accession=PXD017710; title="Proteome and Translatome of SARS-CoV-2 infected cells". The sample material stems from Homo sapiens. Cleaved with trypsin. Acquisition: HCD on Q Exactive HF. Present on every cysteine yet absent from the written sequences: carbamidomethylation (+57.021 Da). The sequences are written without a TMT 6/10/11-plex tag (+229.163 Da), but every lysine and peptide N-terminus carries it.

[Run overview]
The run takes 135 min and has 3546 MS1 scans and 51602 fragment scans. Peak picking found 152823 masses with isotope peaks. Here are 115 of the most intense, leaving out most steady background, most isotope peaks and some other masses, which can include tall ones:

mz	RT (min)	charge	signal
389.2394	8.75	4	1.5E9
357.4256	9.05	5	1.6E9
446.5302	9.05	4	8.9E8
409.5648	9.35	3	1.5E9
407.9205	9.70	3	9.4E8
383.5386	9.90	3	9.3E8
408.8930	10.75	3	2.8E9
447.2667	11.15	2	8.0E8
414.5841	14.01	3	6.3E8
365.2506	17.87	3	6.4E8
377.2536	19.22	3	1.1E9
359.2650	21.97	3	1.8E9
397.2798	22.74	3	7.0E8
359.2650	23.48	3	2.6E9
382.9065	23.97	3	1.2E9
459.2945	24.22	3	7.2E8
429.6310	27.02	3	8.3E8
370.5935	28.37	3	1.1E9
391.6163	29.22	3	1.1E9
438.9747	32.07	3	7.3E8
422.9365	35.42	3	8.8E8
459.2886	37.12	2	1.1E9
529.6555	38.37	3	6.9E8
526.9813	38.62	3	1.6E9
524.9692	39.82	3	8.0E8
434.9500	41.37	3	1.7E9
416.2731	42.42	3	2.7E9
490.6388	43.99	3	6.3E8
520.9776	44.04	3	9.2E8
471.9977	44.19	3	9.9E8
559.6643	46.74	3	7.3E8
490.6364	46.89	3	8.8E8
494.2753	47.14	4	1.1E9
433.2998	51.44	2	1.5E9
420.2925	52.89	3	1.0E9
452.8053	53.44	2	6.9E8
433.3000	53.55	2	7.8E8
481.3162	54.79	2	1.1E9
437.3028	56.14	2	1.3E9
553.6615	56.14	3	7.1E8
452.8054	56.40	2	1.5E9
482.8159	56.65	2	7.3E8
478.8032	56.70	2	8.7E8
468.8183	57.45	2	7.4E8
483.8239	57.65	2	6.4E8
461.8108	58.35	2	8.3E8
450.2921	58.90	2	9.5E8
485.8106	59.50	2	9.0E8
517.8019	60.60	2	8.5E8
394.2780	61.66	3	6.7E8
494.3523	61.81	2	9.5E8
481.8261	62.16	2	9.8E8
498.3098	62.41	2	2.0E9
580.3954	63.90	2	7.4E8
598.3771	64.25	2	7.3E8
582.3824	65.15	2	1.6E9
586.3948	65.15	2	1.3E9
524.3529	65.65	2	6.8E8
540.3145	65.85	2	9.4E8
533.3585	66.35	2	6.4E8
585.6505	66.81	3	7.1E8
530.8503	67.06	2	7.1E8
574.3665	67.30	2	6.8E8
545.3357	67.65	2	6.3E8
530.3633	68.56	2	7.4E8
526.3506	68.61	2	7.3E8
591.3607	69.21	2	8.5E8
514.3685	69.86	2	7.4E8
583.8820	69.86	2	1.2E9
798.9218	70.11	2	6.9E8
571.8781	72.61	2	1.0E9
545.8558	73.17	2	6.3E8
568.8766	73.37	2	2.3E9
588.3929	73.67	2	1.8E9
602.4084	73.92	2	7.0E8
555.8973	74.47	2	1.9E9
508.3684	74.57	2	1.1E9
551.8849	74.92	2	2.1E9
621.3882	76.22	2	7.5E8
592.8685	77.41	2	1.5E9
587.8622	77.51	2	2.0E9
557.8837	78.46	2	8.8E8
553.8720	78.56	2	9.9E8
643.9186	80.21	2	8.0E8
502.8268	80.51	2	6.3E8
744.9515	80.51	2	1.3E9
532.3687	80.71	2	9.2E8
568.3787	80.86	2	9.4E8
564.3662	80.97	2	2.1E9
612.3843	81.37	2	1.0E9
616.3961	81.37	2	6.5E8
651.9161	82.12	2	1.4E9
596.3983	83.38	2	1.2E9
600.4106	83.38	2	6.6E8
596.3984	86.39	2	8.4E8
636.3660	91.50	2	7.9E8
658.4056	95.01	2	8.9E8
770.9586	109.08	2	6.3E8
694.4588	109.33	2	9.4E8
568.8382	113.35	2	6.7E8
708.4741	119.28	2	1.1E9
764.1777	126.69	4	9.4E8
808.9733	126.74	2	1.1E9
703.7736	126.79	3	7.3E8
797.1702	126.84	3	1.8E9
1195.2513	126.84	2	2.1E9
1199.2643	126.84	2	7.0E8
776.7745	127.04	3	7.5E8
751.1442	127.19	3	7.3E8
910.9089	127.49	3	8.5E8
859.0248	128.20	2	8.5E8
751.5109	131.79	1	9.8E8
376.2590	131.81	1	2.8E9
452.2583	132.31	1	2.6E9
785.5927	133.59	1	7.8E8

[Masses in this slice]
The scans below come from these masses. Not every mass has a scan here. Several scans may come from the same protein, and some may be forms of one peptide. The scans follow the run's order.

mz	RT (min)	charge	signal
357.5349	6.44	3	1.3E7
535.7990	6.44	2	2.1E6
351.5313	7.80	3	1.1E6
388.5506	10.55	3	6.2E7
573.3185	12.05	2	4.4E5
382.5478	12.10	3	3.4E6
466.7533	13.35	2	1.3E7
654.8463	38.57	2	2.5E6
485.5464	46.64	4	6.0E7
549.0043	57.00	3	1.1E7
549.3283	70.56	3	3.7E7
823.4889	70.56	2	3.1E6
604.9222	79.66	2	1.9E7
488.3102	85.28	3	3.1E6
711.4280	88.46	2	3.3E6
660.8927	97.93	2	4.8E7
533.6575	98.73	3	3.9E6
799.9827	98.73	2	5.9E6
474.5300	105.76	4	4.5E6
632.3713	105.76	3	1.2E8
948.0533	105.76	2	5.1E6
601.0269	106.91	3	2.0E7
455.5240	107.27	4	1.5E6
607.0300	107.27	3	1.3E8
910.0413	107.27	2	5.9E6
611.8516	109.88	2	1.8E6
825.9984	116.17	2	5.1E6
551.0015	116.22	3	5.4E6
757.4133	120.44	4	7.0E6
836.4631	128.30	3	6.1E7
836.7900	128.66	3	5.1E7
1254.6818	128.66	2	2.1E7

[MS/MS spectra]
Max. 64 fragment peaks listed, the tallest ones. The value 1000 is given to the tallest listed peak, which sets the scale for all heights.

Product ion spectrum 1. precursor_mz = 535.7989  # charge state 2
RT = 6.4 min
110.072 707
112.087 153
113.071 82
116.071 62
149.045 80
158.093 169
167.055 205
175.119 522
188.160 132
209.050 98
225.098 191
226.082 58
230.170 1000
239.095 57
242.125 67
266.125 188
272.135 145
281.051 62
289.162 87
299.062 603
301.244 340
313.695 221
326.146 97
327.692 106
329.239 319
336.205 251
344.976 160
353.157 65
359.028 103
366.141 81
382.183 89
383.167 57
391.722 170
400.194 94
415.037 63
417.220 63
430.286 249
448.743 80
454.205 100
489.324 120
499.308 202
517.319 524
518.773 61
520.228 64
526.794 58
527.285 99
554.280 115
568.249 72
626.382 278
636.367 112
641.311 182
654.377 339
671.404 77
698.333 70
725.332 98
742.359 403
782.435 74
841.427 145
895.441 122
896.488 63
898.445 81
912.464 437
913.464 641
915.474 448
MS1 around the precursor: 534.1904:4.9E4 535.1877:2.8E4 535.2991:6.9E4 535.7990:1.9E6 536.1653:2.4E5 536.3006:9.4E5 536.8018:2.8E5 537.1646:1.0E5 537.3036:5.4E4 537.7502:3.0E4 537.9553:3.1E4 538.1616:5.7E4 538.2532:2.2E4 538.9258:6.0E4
Ion assignments:
110.072,immonium H
112.087,immonium R-NH3
158.093,y1-NH3
175.119,y1
225.098,internal SH
230.170,intact tag
266.125,internal HQ
272.135,y2-NH3
289.162,y2
301.244,a1
326.146,internal TSH
327.692,b4++
329.239,b1
353.157,internal SHQ
391.722,b5++
400.194,y3-NH3
417.220,y3
430.286,b2
448.743,b6++
454.205,internal TSHQ
489.324,a3
499.308,b3-H2O
517.319,b3
526.794,precursor-H2O++
527.285,precursor-NH3++
554.280,y4
626.382,a4
636.367,b4-H2O
641.311,y5
654.377,b4
725.332,y6-NH3
742.359,y6
782.435,b5
Candidate: VTSHQNR [confident, 99%]
From: Ubiquitin-like modifier-activating enzyme 1 (UBA1, P22314)

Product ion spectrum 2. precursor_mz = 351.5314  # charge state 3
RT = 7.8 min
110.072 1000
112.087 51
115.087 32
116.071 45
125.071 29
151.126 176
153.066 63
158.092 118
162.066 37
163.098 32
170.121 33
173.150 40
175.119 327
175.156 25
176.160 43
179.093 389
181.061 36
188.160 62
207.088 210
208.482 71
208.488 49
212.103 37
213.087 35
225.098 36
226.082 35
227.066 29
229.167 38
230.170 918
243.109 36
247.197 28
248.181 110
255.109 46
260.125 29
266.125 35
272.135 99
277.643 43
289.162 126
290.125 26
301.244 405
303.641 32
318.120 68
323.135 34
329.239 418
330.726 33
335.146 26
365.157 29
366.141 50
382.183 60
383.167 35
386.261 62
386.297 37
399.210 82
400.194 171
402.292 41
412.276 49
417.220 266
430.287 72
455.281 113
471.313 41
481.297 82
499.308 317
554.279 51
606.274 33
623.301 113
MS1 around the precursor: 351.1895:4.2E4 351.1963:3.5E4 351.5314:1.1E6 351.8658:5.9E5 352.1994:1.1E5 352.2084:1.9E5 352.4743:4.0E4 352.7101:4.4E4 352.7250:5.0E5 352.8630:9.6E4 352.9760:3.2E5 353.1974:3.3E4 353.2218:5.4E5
Relative to scan 1, the neutral mass is about 18.01 Da lighter. Recurring here: that scan's b1, b2, y1, y2, y3 and y4. Shifted by that mass: scan 1's b3 to 499.308, y5 to 623.301.
Ion assignments:
110.072,immonium H
112.087,immonium R-NH3
158.092,y1-NH3
175.119,y1
179.093,internal S(-h2o)H-CO
207.088,internal S(-h2o)H
230.170,intact tag
243.109,internal QN
266.125,internal HQ
272.135,y2-NH3
277.643,y4++
289.162,y2
301.244,a1
303.641,y5-NH3++
329.239,b1
335.146,internal S(-h2o)HQ
399.210,y3-H2O
400.194,y3-NH3
402.292,a2
412.276,b2-H2O
417.220,y3
430.287,b2
471.313,a3
481.297,b3-H2O
499.308,b3
554.279,y4
606.274,y5-NH3
623.301,y5
Candidate: VTS(-h2o)HQNR [probable, 90%]
From: Ubiquitin-like modifier-activating enzyme 1 (UBA1, P22314)

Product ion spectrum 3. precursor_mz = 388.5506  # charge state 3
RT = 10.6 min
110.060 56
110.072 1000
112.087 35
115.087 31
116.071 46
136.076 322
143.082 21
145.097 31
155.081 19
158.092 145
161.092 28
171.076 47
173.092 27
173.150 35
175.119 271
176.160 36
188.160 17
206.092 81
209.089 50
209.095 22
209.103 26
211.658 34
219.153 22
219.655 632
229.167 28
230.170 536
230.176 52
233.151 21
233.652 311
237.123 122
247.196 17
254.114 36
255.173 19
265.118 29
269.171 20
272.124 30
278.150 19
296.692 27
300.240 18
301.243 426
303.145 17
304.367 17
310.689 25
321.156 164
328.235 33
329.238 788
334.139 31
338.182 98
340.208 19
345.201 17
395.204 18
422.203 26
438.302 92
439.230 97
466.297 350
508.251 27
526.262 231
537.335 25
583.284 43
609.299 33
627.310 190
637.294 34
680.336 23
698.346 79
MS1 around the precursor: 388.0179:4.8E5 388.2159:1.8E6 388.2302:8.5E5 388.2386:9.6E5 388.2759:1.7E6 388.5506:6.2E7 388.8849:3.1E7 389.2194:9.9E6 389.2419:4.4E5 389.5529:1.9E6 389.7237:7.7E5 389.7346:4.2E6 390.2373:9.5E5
Ion assignments:
110.072,immonium H
112.087,immonium R-NH3
136.076,immonium Y
145.097,internal AT-CO
155.081,internal AT-H2O
158.092,y1-NH3
173.092,internal AT
175.119,y1
209.103,internal HA
230.170,intact tag
233.652,b2++
237.123,internal TY-CO
265.118,internal TY
269.171,b3++
301.243,a1
310.689,b4-H2O++
321.156,y2-NH3
329.238,b1
338.182,y2
422.203,y3-NH3
438.302,a2
439.230,y3
466.297,b2
508.251,y4-H2O
526.262,y4
537.335,b3
609.299,y5-H2O
627.310,y5
680.336,y6-H2O
698.346,y6
Candidate: VHATSTYR [confident, 99%]
From: Polyadenylate-binding protein-interacting protein 1 (PAIP1, Q9H074)

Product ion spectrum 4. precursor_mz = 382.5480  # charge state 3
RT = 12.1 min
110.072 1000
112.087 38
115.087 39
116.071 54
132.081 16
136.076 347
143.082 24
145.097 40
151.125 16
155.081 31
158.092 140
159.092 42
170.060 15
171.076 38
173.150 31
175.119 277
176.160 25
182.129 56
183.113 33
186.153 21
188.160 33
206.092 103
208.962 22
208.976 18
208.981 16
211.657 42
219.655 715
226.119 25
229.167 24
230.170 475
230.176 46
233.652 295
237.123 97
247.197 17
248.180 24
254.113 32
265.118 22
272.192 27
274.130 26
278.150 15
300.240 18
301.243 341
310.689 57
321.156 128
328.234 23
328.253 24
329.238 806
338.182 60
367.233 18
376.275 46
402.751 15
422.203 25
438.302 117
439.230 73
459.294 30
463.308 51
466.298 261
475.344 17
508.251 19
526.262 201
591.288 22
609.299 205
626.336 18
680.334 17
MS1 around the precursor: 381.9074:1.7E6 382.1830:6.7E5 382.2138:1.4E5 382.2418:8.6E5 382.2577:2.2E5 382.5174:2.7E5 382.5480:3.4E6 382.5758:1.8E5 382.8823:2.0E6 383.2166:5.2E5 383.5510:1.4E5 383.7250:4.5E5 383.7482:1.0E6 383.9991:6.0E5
Relative to scan 3, the neutral mass is about 18.01 Da lighter. The peaks in common include that scan's b1, b2, b2++, y1, y2, y3 and y4. Moved by the same mass: scan 3's y5 to 609.299, y6 to 680.334.
Ion assignments:
110.072,immonium H
112.087,immonium R-NH3
136.076,immonium Y
143.082,internal T(-h2o)S-CO
155.081,internal AT(-h2o)
158.092,y1-NH3
171.076,internal T(-h2o)S
175.119,y1
230.170,intact tag
233.652,b2++
237.123,internal TY-CO
265.118,internal TY
301.243,a1
310.689,b4++
321.156,y2-NH3
329.238,b1
338.182,y2
422.203,y3-NH3
438.302,a2
439.230,y3
466.298,b2
508.251,y4-H2O
526.262,y4
591.288,y5-H2O
609.299,y5
680.334,y6
Candidate: VHAT(-h2o)STYR [probable, 90%]
From: Polyadenylate-binding protein-interacting protein 1 (PAIP1, Q9H074)

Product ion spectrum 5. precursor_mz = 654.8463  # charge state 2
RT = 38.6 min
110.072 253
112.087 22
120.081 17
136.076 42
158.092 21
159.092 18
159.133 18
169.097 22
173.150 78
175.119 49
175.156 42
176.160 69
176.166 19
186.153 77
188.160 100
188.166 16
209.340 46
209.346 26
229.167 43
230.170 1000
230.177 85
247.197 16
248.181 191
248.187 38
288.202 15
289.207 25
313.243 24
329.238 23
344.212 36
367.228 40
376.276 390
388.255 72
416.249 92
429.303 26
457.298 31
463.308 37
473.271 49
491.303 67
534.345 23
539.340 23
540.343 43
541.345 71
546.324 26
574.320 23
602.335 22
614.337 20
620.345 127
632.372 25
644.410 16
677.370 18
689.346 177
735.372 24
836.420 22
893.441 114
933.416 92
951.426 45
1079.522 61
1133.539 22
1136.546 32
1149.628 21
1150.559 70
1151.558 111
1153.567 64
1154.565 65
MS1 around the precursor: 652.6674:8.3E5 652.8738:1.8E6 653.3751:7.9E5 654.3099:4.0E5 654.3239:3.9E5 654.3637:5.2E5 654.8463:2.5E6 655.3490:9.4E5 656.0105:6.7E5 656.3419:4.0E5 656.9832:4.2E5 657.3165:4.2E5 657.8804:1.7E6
Ion assignments:
159.092,immonium W
230.170,intact tag
376.276,y1
388.255,a1
416.249,b1
473.271,b2
491.303,y2
546.324,a3
574.320,b3
602.335,y3-H2O
620.345,y3
689.346,b4
735.372,y4
836.420,y5
893.441,y6
933.416,b6
Candidate: WGTDEDK [confident, 99%]
From: Annexin A3 (ANXA3, P12429)

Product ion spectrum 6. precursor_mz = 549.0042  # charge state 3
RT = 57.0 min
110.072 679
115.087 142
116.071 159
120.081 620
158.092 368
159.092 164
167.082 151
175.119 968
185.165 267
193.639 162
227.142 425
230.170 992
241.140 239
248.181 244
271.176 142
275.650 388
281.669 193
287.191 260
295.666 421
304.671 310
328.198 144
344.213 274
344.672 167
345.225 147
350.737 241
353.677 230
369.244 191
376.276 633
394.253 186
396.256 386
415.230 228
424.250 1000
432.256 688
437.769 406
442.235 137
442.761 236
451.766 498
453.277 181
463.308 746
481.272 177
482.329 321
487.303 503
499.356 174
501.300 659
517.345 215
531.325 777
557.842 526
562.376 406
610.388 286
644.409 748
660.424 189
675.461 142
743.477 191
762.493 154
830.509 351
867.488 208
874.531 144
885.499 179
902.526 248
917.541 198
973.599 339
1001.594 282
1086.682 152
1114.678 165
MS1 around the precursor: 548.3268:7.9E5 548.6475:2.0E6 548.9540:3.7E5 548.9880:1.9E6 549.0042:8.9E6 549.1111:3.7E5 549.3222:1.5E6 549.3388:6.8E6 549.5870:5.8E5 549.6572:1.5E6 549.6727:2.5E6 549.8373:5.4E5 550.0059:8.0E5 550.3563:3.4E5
Ion assignments:
158.092,y1-NH3
175.119,y1
193.639,b1++
230.170,intact tag
271.176,y2-NH3
328.198,y3-NH3
345.225,y3
415.230,y4-NH3
432.256,y4
442.761,b6-H2O++
451.766,b6++
482.329,b2-NH3
499.356,b2
501.300,b7++
531.325,y5
557.842,b8++
610.388,b3-NH3
644.409,y6
743.477,y7
830.509,y8
874.531,a6
885.499,b6-NH3
902.526,b6
917.541,y9
973.599,a7
1001.594,b7
1086.682,a8
1114.678,b8
Candidate: RLQTSSVLVSGLR [confident, 99%]
From: Ubiquitin-like modifier-activating enzyme 1 (UBA1, P22314)

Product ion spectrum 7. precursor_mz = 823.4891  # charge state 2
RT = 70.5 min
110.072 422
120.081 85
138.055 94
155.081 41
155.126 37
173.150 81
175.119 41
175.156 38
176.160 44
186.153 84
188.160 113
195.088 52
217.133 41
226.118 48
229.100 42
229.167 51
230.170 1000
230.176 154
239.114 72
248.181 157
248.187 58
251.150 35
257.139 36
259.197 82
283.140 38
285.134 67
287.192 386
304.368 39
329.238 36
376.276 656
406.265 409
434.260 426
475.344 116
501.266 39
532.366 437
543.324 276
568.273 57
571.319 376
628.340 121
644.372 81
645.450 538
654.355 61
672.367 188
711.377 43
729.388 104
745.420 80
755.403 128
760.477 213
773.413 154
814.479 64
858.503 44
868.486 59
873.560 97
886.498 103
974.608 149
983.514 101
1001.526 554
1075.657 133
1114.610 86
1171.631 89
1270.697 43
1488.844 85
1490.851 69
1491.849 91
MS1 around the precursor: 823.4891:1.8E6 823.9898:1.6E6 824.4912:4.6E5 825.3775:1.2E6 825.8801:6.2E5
Ion assignments:
110.072,immonium H
120.081,immonium F
230.170,intact tag
239.114,internal HT
257.139,internal FH-CO
259.197,a1
285.134,internal FH
287.192,b1
376.276,y1
406.265,a2
434.260,b2
475.344,y2
501.266,b7++
532.366,y3
543.324,a3
571.319,b3
644.372,a4
645.450,y4
654.355,b4-H2O
672.367,b4
745.420,a5
755.403,b5-H2O
760.477,y5
773.413,b5
814.479,precursor-H2O++
858.503,a6
868.486,b6-H2O
873.560,y6
886.498,b6
974.608,y7
983.514,b7-H2O
1001.526,b7
1075.657,y8
1114.610,b8
1171.631,b9
1270.697,b10
Candidate: GFHTTIDIGVK [confident, 99%]
From: Calponin-3 (CNN3, Q15417)

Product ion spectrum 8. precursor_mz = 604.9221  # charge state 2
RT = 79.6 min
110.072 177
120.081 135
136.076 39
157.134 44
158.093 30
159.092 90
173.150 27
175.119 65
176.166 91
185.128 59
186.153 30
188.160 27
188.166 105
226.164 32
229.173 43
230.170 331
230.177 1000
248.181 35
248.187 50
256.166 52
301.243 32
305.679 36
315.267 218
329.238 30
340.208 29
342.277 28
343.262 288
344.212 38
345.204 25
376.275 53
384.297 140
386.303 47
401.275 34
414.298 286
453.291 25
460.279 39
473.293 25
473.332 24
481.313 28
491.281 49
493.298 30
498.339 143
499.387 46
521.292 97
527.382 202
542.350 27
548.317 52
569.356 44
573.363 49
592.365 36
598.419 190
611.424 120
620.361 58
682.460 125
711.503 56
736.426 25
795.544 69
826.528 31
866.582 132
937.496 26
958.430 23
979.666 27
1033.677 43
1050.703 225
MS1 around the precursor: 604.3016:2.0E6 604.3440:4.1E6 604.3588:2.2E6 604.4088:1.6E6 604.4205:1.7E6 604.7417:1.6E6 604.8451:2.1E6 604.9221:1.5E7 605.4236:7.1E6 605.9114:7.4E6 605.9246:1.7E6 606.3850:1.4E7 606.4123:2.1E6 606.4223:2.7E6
Ion assignments: nothing assigned
Candidate: no reliable match

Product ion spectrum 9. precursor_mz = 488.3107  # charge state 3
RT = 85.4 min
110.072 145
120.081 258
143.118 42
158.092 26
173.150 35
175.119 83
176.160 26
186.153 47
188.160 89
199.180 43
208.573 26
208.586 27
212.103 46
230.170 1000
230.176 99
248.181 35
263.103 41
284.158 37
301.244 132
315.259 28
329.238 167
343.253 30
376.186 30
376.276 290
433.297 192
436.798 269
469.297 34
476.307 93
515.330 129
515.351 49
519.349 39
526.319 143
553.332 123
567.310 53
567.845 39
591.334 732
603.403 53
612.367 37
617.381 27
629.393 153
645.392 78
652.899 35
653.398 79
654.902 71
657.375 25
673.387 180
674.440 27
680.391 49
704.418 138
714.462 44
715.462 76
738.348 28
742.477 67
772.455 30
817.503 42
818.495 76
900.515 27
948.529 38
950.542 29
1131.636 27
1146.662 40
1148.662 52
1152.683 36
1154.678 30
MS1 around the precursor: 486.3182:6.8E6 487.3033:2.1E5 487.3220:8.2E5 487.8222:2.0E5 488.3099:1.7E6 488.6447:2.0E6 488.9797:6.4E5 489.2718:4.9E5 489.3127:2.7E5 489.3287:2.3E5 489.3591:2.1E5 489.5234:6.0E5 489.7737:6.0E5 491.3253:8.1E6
Ion assignments:
120.081,immonium F
230.170,intact tag
301.244,a1
329.238,b1
376.186,internal FDL
376.276,y1
436.798,y5++
476.307,b2
515.351,y2-NH3
567.845,y7++
591.334,b3
629.393,y3-NH3
704.418,b4
742.477,y4-NH3
817.503,b5
Candidate: VFDLLNRK [confident, 99%]
From: Kinesin-like protein KIF2A (KIF2A, O00139)

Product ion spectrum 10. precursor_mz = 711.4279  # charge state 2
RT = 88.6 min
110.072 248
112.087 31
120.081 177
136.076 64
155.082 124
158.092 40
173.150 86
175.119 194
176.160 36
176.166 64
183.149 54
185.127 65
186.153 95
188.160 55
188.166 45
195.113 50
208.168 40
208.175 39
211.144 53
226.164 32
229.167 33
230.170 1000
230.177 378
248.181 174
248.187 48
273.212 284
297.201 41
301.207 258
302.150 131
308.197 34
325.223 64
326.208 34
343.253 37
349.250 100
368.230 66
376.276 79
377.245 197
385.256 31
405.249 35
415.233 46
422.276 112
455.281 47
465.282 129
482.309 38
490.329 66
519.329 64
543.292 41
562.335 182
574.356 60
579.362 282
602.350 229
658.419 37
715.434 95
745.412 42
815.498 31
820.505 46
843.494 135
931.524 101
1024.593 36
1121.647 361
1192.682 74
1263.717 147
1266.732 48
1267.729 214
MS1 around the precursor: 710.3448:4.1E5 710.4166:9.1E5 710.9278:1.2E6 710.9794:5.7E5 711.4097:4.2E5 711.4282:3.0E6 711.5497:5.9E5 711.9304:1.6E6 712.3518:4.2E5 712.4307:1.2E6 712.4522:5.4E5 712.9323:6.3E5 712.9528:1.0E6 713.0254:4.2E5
Ion assignments:
112.087,immonium R-NH3
120.081,immonium F
158.092,y1-NH3
175.119,y1
230.170,intact tag
273.212,a1
301.207,b1
302.150,internal PGF
308.197,internal PPL
368.230,y3-NH3
385.256,y3
405.249,internal PPPL
415.233,internal PGFL
455.281,b3
465.282,y4-NH3
482.309,y4
543.292,internal PGFLQ
562.335,y5-NH3
574.356,a4
579.362,y5
602.350,b4
715.434,b5
815.498,a6
820.505,y7
843.494,b6
1024.593,y9
1121.647,y10
Candidate: APGFLQPPPLR [confident, 99%]
From: Polyadenylate-binding protein-interacting protein 1 (PAIP1, Q9H074)

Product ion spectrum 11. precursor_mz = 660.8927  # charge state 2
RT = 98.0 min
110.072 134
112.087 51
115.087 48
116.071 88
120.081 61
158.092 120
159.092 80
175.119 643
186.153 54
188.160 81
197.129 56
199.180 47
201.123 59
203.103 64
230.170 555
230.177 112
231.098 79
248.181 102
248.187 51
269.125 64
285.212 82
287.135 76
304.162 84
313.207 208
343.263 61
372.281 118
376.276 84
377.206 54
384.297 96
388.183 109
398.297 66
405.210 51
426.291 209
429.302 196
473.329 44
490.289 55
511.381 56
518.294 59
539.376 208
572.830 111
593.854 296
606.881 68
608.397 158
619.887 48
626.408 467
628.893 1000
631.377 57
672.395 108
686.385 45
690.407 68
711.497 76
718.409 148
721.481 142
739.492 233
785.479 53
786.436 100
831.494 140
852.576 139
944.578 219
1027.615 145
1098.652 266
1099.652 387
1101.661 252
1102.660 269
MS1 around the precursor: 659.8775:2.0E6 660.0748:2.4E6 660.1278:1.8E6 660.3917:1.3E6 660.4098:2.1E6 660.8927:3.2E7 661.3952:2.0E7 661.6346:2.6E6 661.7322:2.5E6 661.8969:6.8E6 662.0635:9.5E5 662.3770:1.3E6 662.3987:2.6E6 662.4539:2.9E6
Ion assignments:
112.087,immonium R-NH3
158.092,y1-NH3
175.119,y1
230.170,intact tag
287.135,y2-NH3
304.162,y2
377.206,b1
388.183,y3-NH3
405.210,y3
426.291,b2-CH4SO
490.289,b2
518.294,y4
539.376,b3-CH4SO
626.408,b4-CH4SO
628.893,precursor-CH4SO++
631.377,y5
672.395,b4-H2O
690.407,b4
718.409,y6
739.492,b5-CH4SO
785.479,b5-H2O
831.494,y7
852.576,b6-CH4SO
944.578,y8
Candidate: M(ox)LISILTER [confident, 99%]
From: Annexin A3 (ANXA3, P12429)

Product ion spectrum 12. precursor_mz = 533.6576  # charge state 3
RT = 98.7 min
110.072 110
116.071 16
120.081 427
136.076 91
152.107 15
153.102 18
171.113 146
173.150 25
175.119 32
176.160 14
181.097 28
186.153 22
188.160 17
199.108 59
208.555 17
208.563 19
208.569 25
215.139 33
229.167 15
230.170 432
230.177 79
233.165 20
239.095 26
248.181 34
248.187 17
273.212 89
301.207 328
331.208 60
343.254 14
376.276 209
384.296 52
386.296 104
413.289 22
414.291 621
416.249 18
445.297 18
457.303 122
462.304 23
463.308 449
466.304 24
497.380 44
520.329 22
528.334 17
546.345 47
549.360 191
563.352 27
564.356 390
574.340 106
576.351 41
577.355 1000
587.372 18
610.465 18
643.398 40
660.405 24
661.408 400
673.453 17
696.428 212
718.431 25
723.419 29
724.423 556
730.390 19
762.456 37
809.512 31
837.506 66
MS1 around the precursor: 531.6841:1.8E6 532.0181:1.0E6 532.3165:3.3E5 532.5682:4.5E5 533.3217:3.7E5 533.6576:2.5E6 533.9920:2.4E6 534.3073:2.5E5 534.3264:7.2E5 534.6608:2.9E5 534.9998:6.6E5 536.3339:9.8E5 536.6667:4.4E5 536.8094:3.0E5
Ion assignments:
120.081,immonium F
136.076,immonium Y
171.113,internal TP-CO
181.097,internal TP-H2O
199.108,internal TP
215.139,internal IT
230.170,intact tag
273.212,a1
301.207,b1
331.208,y4++
376.276,y1
386.296,a2
414.291,b2
445.297,y2-H2O
463.308,y2
546.345,y3-H2O
549.360,a3
564.356,y3
577.355,b3
643.398,y4-H2O
661.408,y4
696.428,a4
724.423,b4
762.456,y5
809.512,a5
837.506,b5
Candidate: ALYFITPTSK [confident, 99%]
From: Syntaxin-binding protein 3 (STXBP3, O00186)

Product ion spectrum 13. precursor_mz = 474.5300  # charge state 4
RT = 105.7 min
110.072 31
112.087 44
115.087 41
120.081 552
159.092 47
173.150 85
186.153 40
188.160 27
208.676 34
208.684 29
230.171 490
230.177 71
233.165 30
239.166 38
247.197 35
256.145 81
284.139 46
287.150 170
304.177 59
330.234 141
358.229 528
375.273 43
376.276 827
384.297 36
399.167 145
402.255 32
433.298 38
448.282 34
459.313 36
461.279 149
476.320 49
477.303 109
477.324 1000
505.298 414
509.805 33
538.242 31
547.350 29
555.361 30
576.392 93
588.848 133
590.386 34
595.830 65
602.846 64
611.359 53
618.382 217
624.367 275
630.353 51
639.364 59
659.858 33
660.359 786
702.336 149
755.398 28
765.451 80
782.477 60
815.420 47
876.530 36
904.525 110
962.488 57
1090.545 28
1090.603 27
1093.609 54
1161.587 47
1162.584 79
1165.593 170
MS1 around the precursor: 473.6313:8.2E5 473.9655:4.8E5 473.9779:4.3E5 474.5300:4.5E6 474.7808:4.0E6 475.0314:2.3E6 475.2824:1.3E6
Ion assignments:
112.087,immonium R-NH3
120.081,immonium F
159.092,immonium W
230.171,intact tag
239.166,y2++
256.145,internal PW-CO
284.139,internal PW
304.177,internal FR
330.234,a1
358.229,b1
376.276,y1
399.167,internal PWD
459.313,y2-H2O
461.279,b5++
477.303,a2
477.324,y2
505.298,b2
509.805,b6++
576.392,y3
590.386,a3
602.846,b7++
618.382,b3
630.353,y8-H2O++
639.364,y8++
660.359,b8++
765.451,b4
904.525,b5-NH3
Candidate: QFLFRPWDVTK [confident, 99%]
From: Ubiquitin-like modifier-activating enzyme 1 (UBA1, P22314)

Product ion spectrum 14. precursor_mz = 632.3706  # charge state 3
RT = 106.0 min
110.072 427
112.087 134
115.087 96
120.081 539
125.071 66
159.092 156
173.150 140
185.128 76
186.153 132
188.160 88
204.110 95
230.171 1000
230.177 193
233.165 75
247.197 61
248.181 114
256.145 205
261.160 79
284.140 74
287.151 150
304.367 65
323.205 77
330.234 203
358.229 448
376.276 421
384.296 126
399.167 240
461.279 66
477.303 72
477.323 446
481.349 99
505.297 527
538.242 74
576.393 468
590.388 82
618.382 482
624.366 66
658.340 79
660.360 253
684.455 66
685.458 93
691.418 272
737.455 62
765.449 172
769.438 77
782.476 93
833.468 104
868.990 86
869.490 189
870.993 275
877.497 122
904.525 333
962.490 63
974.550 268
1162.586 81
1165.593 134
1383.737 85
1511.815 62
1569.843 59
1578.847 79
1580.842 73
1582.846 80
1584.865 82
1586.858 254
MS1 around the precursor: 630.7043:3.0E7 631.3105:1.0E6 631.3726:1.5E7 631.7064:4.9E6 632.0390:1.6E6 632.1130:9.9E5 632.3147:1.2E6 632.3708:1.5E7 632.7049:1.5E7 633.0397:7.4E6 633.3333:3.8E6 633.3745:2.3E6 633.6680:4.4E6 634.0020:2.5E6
The same neutral mass as scan 13, in a different charge state and at about the same time. Recurring here: that scan's b2, b3, b4, b5++, b8++, y1, y2 and y3.
Ion assignments:
112.087,immonium R-NH3
120.081,immonium F
159.092,immonium W
230.171,intact tag
233.165,internal FL-CO
256.145,internal PW-CO
261.160,internal FL
284.140,internal PW
330.234,a1
358.229,b1
376.276,y1
399.167,internal PWD
461.279,b5++
477.303,a2
477.323,y2
505.297,b2
576.393,y3
590.388,a3
618.382,b3
660.360,b8++
691.418,y4
737.455,a4
765.449,b4
769.438,y10++
877.497,y5
904.525,b5-NH3
974.550,y6
Candidate: QFLFRPWDVTK [confident, 99%]
From: Ubiquitin-like modifier-activating enzyme 1 (UBA1, P22314)

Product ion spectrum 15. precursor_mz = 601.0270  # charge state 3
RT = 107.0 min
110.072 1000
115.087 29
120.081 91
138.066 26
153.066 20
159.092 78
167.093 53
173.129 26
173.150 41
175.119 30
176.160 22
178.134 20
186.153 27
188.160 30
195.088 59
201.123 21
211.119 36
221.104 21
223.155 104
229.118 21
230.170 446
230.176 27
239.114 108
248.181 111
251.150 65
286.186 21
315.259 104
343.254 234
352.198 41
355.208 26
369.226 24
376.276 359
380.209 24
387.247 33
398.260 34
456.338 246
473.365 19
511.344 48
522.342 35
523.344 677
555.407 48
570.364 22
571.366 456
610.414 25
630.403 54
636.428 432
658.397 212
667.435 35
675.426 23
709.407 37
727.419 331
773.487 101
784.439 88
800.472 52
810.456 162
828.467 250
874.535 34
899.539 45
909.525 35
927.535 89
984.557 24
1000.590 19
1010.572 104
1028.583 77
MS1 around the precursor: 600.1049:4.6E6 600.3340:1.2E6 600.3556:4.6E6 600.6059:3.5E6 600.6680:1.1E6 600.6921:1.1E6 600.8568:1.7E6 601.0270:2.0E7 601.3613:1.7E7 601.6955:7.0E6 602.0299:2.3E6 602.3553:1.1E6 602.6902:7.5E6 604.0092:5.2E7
Ion assignments:
110.072,immonium H
120.081,immonium F
173.129,internal TV-CO
201.123,internal TV
211.119,internal TH-CO
221.104,internal TH-H2O
223.155,internal HL-CO
229.118,internal LD
230.170,intact tag
239.114,internal TH
251.150,internal HL
315.259,a1
343.254,b1
352.198,internal THL
376.276,y1
387.247,y4++
456.338,b2
523.344,y2
571.366,b3
630.403,a4
636.428,y3
658.397,b4
709.407,b5-H2O
727.419,b5
773.487,y4
800.472,a6
810.456,b6-H2O
828.467,b6
874.535,y5
899.539,a7
909.525,b7-H2O
927.535,b7
1000.590,a8
1010.572,b8-H2O
1028.583,b8
Candidate: LLDSS(-h2o)TVTHLFK [probable, 85%]
From: Proteasome subunit alpha type-6 (PSMA6, P60900)

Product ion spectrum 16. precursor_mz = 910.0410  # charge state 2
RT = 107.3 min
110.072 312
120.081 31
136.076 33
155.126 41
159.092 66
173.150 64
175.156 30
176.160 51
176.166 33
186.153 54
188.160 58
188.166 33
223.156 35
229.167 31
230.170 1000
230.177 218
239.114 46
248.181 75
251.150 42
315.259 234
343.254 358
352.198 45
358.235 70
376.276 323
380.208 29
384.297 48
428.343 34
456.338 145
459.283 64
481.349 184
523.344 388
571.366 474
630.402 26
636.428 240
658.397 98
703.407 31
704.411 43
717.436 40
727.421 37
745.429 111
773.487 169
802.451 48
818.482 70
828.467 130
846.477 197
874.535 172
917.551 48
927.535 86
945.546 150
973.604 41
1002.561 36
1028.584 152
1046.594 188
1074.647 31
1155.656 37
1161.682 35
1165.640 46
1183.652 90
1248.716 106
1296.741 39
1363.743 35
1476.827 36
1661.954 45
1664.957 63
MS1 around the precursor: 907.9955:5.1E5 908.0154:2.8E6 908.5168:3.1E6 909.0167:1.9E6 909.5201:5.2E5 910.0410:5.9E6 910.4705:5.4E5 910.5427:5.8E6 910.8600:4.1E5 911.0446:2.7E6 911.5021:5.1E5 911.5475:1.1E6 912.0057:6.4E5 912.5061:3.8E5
Compared with scan 15, this peptide measures about 18.01 Da heavier. The peaks in common include scan 15's b2, b3, b4, y1, y2, y3, y4 and y5. Moved by the same mass: scan 15's b5 to 745.429, b6 to 846.477, b7 to 945.546, b8 to 1046.594.
Ion assignments:
110.072,immonium H
120.081,immonium F
223.156,internal HL-CO
230.170,intact tag
239.114,internal TH
251.150,internal HL
315.259,a1
343.254,b1
352.198,internal THL
376.276,y1
428.343,a2
456.338,b2
523.344,y2
571.366,b3
630.402,a4
636.428,y3
658.397,b4
717.436,a5
727.421,b5-H2O
745.429,b5
773.487,y4
818.482,a6
828.467,b6-H2O
846.477,b6
874.535,y5
917.551,a7
927.535,b7-H2O
945.546,b7
973.604,y6
1028.584,b8-H2O
1046.594,b8
1074.647,y7
1155.656,a9
1161.682,y8
1165.640,b9-H2O
1183.652,b9
1248.716,y9
1296.741,b10
1363.743,y10
1476.827,y11
Candidate: LLDSSTVTHLFK [confident, 99%]
From: Proteasome subunit alpha type-6 (PSMA6, P60900)

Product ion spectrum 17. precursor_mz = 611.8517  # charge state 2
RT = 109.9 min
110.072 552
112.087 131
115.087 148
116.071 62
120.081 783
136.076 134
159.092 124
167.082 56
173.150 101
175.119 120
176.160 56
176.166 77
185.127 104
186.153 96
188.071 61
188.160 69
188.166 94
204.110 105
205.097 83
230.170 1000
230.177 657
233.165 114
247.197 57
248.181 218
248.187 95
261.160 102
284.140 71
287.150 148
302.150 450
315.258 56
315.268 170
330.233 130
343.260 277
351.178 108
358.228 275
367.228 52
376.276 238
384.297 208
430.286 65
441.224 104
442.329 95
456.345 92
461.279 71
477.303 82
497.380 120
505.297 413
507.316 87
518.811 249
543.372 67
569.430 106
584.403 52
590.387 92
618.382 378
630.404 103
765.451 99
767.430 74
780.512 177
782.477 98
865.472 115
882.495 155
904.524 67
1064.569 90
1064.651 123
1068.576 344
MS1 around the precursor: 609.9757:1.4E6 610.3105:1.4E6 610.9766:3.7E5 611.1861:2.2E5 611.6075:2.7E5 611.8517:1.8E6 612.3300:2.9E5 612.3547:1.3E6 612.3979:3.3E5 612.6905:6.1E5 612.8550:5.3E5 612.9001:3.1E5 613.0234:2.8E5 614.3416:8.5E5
Compared with scan 14, this peptide measures about 672.40 Da lighter. Shared peaks include that scan's b1, b2, b3, b4 and b5++. Shifted by that mass: that scan's y5 to 205.097 (y1 here), y6 to 302.150 (y2 here).
Ion assignments:
112.087,immonium R-NH3
120.081,immonium F
159.092,immonium W
205.097,y1
230.170,intact tag
284.140,y2-H2O
302.150,y2
330.233,a1
358.228,b1
441.224,y3-NH3
461.279,b5++
477.303,a2
505.297,b2
590.387,a3
618.382,b3
765.451,b4
865.472,y6
904.524,b5-NH3
Candidate: QFLFRPW [confident, 99%]
From: Ubiquitin-like modifier-activating enzyme 1 (UBA1, P22314)

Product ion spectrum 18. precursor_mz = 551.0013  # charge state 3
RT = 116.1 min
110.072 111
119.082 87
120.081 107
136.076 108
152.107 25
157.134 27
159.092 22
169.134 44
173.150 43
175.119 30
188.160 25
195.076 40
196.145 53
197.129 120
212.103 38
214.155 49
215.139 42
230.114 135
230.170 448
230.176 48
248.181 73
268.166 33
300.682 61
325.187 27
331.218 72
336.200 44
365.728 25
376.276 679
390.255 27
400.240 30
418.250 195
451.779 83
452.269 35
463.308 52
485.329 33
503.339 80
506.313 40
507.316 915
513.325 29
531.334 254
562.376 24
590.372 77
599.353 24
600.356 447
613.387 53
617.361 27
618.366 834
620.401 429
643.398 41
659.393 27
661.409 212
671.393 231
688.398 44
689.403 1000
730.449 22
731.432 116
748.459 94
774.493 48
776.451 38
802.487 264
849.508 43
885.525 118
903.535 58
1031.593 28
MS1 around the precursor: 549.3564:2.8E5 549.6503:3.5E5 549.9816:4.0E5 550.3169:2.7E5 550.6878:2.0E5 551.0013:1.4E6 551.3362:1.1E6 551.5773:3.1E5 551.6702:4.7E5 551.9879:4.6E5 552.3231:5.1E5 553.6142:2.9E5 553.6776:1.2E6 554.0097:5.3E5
Ion assignments:
197.129,internal LT-H2O
212.103,internal TQ-H2O
215.139,internal LT
230.114,internal TQ
230.170,intact tag
331.218,b1
376.276,y1
390.255,a2
400.240,b2-H2O
418.250,b2
503.339,a3
507.316,y2
513.325,b3-H2O
531.334,b3
590.372,a4
600.356,b4-H2O
618.366,b4
620.401,y3
661.409,a5
671.393,b5-H2O
689.403,b5
730.449,y4-H2O
731.432,y4-NH3
748.459,y4
774.493,a6
802.487,b6
849.508,y5
885.525,b7-H2O
903.535,b7
1031.593,b8
Candidate: TSLSALTQLMK [confident, 99%]
From: Syntaxin-binding protein 3 (STXBP3, O00186)
Likely co-fragmented peptide: ALAQYLVVVSK (3+, m/z 550.35): y2 463.308, b3 485.329, y3 562.376, b4 613.387, b5 776.451

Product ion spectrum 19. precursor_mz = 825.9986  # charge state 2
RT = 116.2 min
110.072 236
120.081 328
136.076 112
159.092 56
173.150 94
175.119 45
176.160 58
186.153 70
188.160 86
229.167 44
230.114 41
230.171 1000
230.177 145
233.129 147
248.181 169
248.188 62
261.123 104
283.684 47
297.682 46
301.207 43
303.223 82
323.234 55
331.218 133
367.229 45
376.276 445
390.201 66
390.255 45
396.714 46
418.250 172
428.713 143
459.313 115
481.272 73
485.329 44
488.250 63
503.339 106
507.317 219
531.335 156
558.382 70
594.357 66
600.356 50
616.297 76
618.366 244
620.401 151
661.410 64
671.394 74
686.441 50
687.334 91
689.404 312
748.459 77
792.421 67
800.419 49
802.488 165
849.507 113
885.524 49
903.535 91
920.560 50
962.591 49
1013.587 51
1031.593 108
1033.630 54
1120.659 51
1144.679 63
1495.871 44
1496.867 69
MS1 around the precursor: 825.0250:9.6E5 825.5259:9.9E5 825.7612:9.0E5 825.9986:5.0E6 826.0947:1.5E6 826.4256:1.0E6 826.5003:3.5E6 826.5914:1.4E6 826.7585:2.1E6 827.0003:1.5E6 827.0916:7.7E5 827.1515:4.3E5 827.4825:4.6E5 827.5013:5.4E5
The same neutral mass as scan 18, at another charge and at about the same time. Shared peaks include scan 18's b6, b7, b8, y1, y2, y3, y4 and y5.
Ion assignments:
230.114,internal TQ
230.171,intact tag
303.223,a1
331.218,b1
376.276,y1
390.255,a2
418.250,b2
503.339,a3
507.317,y2
531.335,b3
600.356,b4-H2O
618.366,b4
620.401,y3
661.410,a5
671.394,b5-H2O
689.404,b5
748.459,y4
802.488,b6
849.507,y5
885.524,b7-H2O
903.535,b7
962.591,y6
1013.587,b8-H2O
1031.593,b8
1033.630,y7
1120.659,y8
1144.679,b9
Candidate: TSLSALTQLMK [confident, 99%]
From: Syntaxin-binding protein 3 (STXBP3, O00186)

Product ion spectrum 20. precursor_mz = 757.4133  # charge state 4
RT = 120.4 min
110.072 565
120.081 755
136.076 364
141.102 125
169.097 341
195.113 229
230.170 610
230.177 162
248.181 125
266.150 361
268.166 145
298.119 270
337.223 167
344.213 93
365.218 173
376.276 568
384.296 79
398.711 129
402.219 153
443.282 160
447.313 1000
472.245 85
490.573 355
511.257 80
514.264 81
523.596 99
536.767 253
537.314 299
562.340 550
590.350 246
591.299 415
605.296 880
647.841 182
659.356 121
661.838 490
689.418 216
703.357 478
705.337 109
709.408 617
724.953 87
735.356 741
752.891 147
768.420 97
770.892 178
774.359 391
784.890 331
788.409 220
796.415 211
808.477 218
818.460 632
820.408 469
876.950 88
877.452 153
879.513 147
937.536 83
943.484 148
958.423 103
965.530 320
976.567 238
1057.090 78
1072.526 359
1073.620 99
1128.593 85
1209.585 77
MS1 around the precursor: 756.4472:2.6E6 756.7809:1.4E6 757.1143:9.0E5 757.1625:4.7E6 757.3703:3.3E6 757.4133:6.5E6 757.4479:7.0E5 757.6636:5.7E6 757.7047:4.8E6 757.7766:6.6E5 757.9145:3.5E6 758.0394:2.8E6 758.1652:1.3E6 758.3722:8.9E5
Ion assignments:
110.072,immonium H
120.081,immonium F
141.102,internal PA-CO
169.097,internal PA
195.113,internal PP
230.170,intact tag
266.150,internal PPA
268.166,internal PAV
365.218,internal PPAV
376.276,y1
398.711,b6++
402.219,b2
447.313,y2
472.245,b7++
490.573,b11+++
523.596,b12+++
536.767,b8++
537.314,y8++
562.340,y3
605.296,b9++
659.356,b5
661.838,b10++
709.408,y4
735.356,b11++
768.420,a6
784.890,b12++
796.415,b6
808.477,y5
820.408,b13++
876.950,b14++
877.452,b14++ 13C
879.513,y6
943.484,b7
976.567,y7
1072.526,b8
1073.620,y8
1209.585,b9
Candidate: GDLSGHFEHLM(ox)VALVTPPAVFDAK with an M+1 precursor [confident, 99%]
From: Annexin A3 (ANXA3, P12429)

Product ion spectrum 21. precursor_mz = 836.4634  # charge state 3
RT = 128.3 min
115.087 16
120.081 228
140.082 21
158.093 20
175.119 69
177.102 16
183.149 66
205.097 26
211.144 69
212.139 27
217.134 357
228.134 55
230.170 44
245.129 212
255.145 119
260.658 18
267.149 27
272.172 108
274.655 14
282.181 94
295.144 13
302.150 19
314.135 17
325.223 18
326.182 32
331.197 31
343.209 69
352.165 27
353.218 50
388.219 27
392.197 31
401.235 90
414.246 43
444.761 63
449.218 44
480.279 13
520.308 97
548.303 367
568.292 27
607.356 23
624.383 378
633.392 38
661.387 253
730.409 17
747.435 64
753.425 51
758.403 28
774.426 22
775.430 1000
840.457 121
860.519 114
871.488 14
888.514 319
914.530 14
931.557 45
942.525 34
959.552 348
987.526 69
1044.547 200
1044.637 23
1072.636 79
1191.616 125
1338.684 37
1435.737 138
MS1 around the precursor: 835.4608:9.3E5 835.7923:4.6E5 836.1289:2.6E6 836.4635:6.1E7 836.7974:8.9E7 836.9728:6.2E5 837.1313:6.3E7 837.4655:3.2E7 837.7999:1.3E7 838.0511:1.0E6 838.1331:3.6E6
Ion assignments:
120.081,immonium F
158.093,y1-NH3
175.119,y1
177.102,internal GF-CO
183.149,internal LP-CO
205.097,internal GF
211.144,internal LP
217.134,internal PF-CO
228.134,internal LN
230.170,intact tag
245.129,internal PF
255.145,y2-NH3
267.149,internal FF-CO
272.172,y2
282.181,internal ALP
295.144,internal FF
314.135,internal SEP
326.182,y3-NH3
343.209,y3
352.165,internal FFG
353.218,internal PLAA
392.197,internal PFF
401.235,b2
414.246,y4
449.218,internal PFFG
520.308,a3
548.303,b3
607.356,y6-NH3
624.383,y6
633.392,a4
661.387,b4
747.435,a5
753.425,y7
758.403,b5-NH3
775.430,b5
840.457,y8
860.519,a6
871.488,b6-NH3
888.514,b6
931.557,a7
942.525,b7-NH3
959.552,b7
987.526,y9
1044.547,y10
1044.637,a8
1072.636,b8
1191.616,y11
1338.684,y12
1435.737,y13
Candidate: NGFLNLALPFFGFSEPLAAPR [confident, 99%]
From: Ubiquitin-like modifier-activating enzyme 1 (UBA1, P22314)

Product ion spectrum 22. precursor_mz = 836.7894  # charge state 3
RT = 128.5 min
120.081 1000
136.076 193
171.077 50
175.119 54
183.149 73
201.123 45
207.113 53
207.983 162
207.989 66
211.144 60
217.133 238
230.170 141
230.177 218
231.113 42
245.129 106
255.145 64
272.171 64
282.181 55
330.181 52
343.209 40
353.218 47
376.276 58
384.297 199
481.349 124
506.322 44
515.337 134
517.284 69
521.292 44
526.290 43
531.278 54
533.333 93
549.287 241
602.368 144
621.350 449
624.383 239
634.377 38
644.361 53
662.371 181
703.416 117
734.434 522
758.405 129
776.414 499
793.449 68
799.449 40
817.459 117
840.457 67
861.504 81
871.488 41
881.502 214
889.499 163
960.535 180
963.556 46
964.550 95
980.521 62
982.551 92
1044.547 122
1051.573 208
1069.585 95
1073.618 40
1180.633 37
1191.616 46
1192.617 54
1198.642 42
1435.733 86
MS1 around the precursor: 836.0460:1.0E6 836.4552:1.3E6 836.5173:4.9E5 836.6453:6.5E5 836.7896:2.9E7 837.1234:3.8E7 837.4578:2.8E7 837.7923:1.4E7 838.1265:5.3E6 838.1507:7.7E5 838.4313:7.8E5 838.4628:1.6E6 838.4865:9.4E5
Compared with scan 21, this peptide measures about 0.98 Da heavier. Shared peaks include scan 21's y1, y2, y3, y6, y8, y10, y11 and y13. Moved by the same mass: scan 21's b3 to 549.287, b4 to 662.371, b5 to 776.414, b6 to 889.499, b7 to 960.535.
Ion assignments:
120.081,immonium F
175.119,y1
183.149,internal LP-CO
211.144,internal LP
217.133,internal PF-CO
230.170,intact tag
245.129,internal PF
255.145,y2-NH3
272.171,y2
282.181,internal ALP
343.209,y3
353.218,internal PLAA
521.292,a3
531.278,b3-H2O
549.287,b3
624.383,y6
634.377,a4
644.361,b4-H2O
662.371,b4
758.405,b5-H2O
776.414,b5
840.457,y8
861.504,a6
871.488,b6-H2O
889.499,b6
960.535,b7
1044.547,y10
1073.618,b8
1191.616,y11
1192.617,y11 13C
1435.733,y13
Candidate: N(deam)GFLNLALPFFGFSEPLAAPR [probable, 95%]
From: Ubiquitin-like modifier-activating enzyme 1 (UBA1, P22314)

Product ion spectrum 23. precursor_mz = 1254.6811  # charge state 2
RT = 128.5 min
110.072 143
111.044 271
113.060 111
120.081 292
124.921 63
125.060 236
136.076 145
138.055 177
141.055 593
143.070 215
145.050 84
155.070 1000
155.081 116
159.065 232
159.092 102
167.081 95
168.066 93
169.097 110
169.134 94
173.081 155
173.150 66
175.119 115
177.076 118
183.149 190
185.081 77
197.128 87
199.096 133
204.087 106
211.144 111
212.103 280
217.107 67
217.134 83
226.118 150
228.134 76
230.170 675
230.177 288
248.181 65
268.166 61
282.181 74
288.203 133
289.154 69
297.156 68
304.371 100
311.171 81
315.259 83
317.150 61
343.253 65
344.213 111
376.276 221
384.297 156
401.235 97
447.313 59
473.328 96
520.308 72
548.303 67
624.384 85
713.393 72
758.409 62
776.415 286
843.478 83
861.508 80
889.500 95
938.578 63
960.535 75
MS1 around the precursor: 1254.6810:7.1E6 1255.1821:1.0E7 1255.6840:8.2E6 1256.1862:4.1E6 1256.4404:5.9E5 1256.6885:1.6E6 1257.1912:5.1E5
The same neutral mass as scan 22, in a different charge state and at about the same time. A modification may sit on another residue here, which would move the fragments between the two sites. Shared peaks include that scan's b5, b6, b7, y1 and y6.
Ion assignments:
120.081,immonium F
175.119,y1
230.170,intact tag
344.213,b1
401.235,b2
520.308,a3
548.303,b3
624.384,y6
758.409,b5-H2O
776.415,b5
861.508,a6
889.500,b6
960.535,b7
Candidate: NGFLN(deam)LALPFFGFSEPLAAPR [likely, 80%]
From: Ubiquitin-like modifier-activating enzyme 1 (UBA1, P22314), if the peptide is right

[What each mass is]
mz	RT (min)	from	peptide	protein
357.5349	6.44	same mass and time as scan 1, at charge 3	VTSHQNR	UBA1
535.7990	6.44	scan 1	VTSHQNR	UBA1
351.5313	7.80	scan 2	VTS(-h2o)HQNR	UBA1
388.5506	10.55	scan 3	VHATSTYR	PAIP1
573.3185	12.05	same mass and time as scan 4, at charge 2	VHAT(-h2o)STYR	PAIP1
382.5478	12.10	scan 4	VHAT(-h2o)STYR	PAIP1
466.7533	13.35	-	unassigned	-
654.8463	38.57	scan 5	WGTDEDK	ANXA3
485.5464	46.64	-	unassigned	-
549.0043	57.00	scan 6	RLQTSSVLVSGLR	UBA1
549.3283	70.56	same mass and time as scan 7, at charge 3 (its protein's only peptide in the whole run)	GFHTTIDIGVK	CNN3 (rests on one peptide)
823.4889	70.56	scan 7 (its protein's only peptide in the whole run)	GFHTTIDIGVK	CNN3 (rests on one peptide)
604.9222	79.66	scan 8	unassigned	-
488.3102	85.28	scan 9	VFDLLNRK	KIF2A
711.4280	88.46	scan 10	APGFLQPPPLR	PAIP1
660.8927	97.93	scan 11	M(ox)LISILTER	ANXA3
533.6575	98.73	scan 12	ALYFITPTSK	STXBP3
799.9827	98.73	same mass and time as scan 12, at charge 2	ALYFITPTSK	STXBP3
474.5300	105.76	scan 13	QFLFRPWDVTK	UBA1
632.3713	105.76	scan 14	QFLFRPWDVTK	UBA1
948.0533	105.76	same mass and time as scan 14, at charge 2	QFLFRPWDVTK	UBA1
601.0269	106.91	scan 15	LLDSS(-h2o)TVTHLFK	PSMA6
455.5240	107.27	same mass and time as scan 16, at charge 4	LLDSSTVTHLFK	PSMA6
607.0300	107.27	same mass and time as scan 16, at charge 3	LLDSSTVTHLFK	PSMA6
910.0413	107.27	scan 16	LLDSSTVTHLFK	PSMA6
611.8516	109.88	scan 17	QFLFRPW	UBA1
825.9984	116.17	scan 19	TSLSALTQLMK	STXBP3
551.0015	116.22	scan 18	TSLSALTQLMK	STXBP3
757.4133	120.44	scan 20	GDLSGHFEHLM(ox)VALVTPPAVFDAK with an M+1 precursor	ANXA3
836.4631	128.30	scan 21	NGFLNLALPFFGFSEPLAAPR	UBA1
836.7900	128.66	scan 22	N(deam)GFLNLALPFFGFSEPLAAPR	UBA1
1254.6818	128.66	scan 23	NGFLN(deam)LALPFFGFSEPLAAPR (uncertain)	UBA1, if the peptide is right

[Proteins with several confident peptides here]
- Scans 1, 2, 6, 13, 14, 17, 21 and 22: 5 peptides of Ubiquitin-like modifier-activating enzyme 1 (UBA1, P22314). These scans cover residues 69-81, 516-526, 545-551 and 924-944 of its 1058 residues. Scan 23 may belong here too.
- Scans 3, 4 and 10: 2 peptides of Polyadenylate-binding protein-interacting protein 1 (PAIP1, Q9H074). These scans cover residues 50-60 and 380-387 of its 479 residues.
- Scans 5, 11 and 20: 3 peptides of Annexin A3 (ANXA3, P12429). These scans cover residues 40-48, 74-97 and 190-196 of its 323 residues.
- Scans 12, 18 and 19: 2 peptides of Syntaxin-binding protein 3 (STXBP3, O00186). These scans cover residues 77-86 and 322-332 of its 592 residues.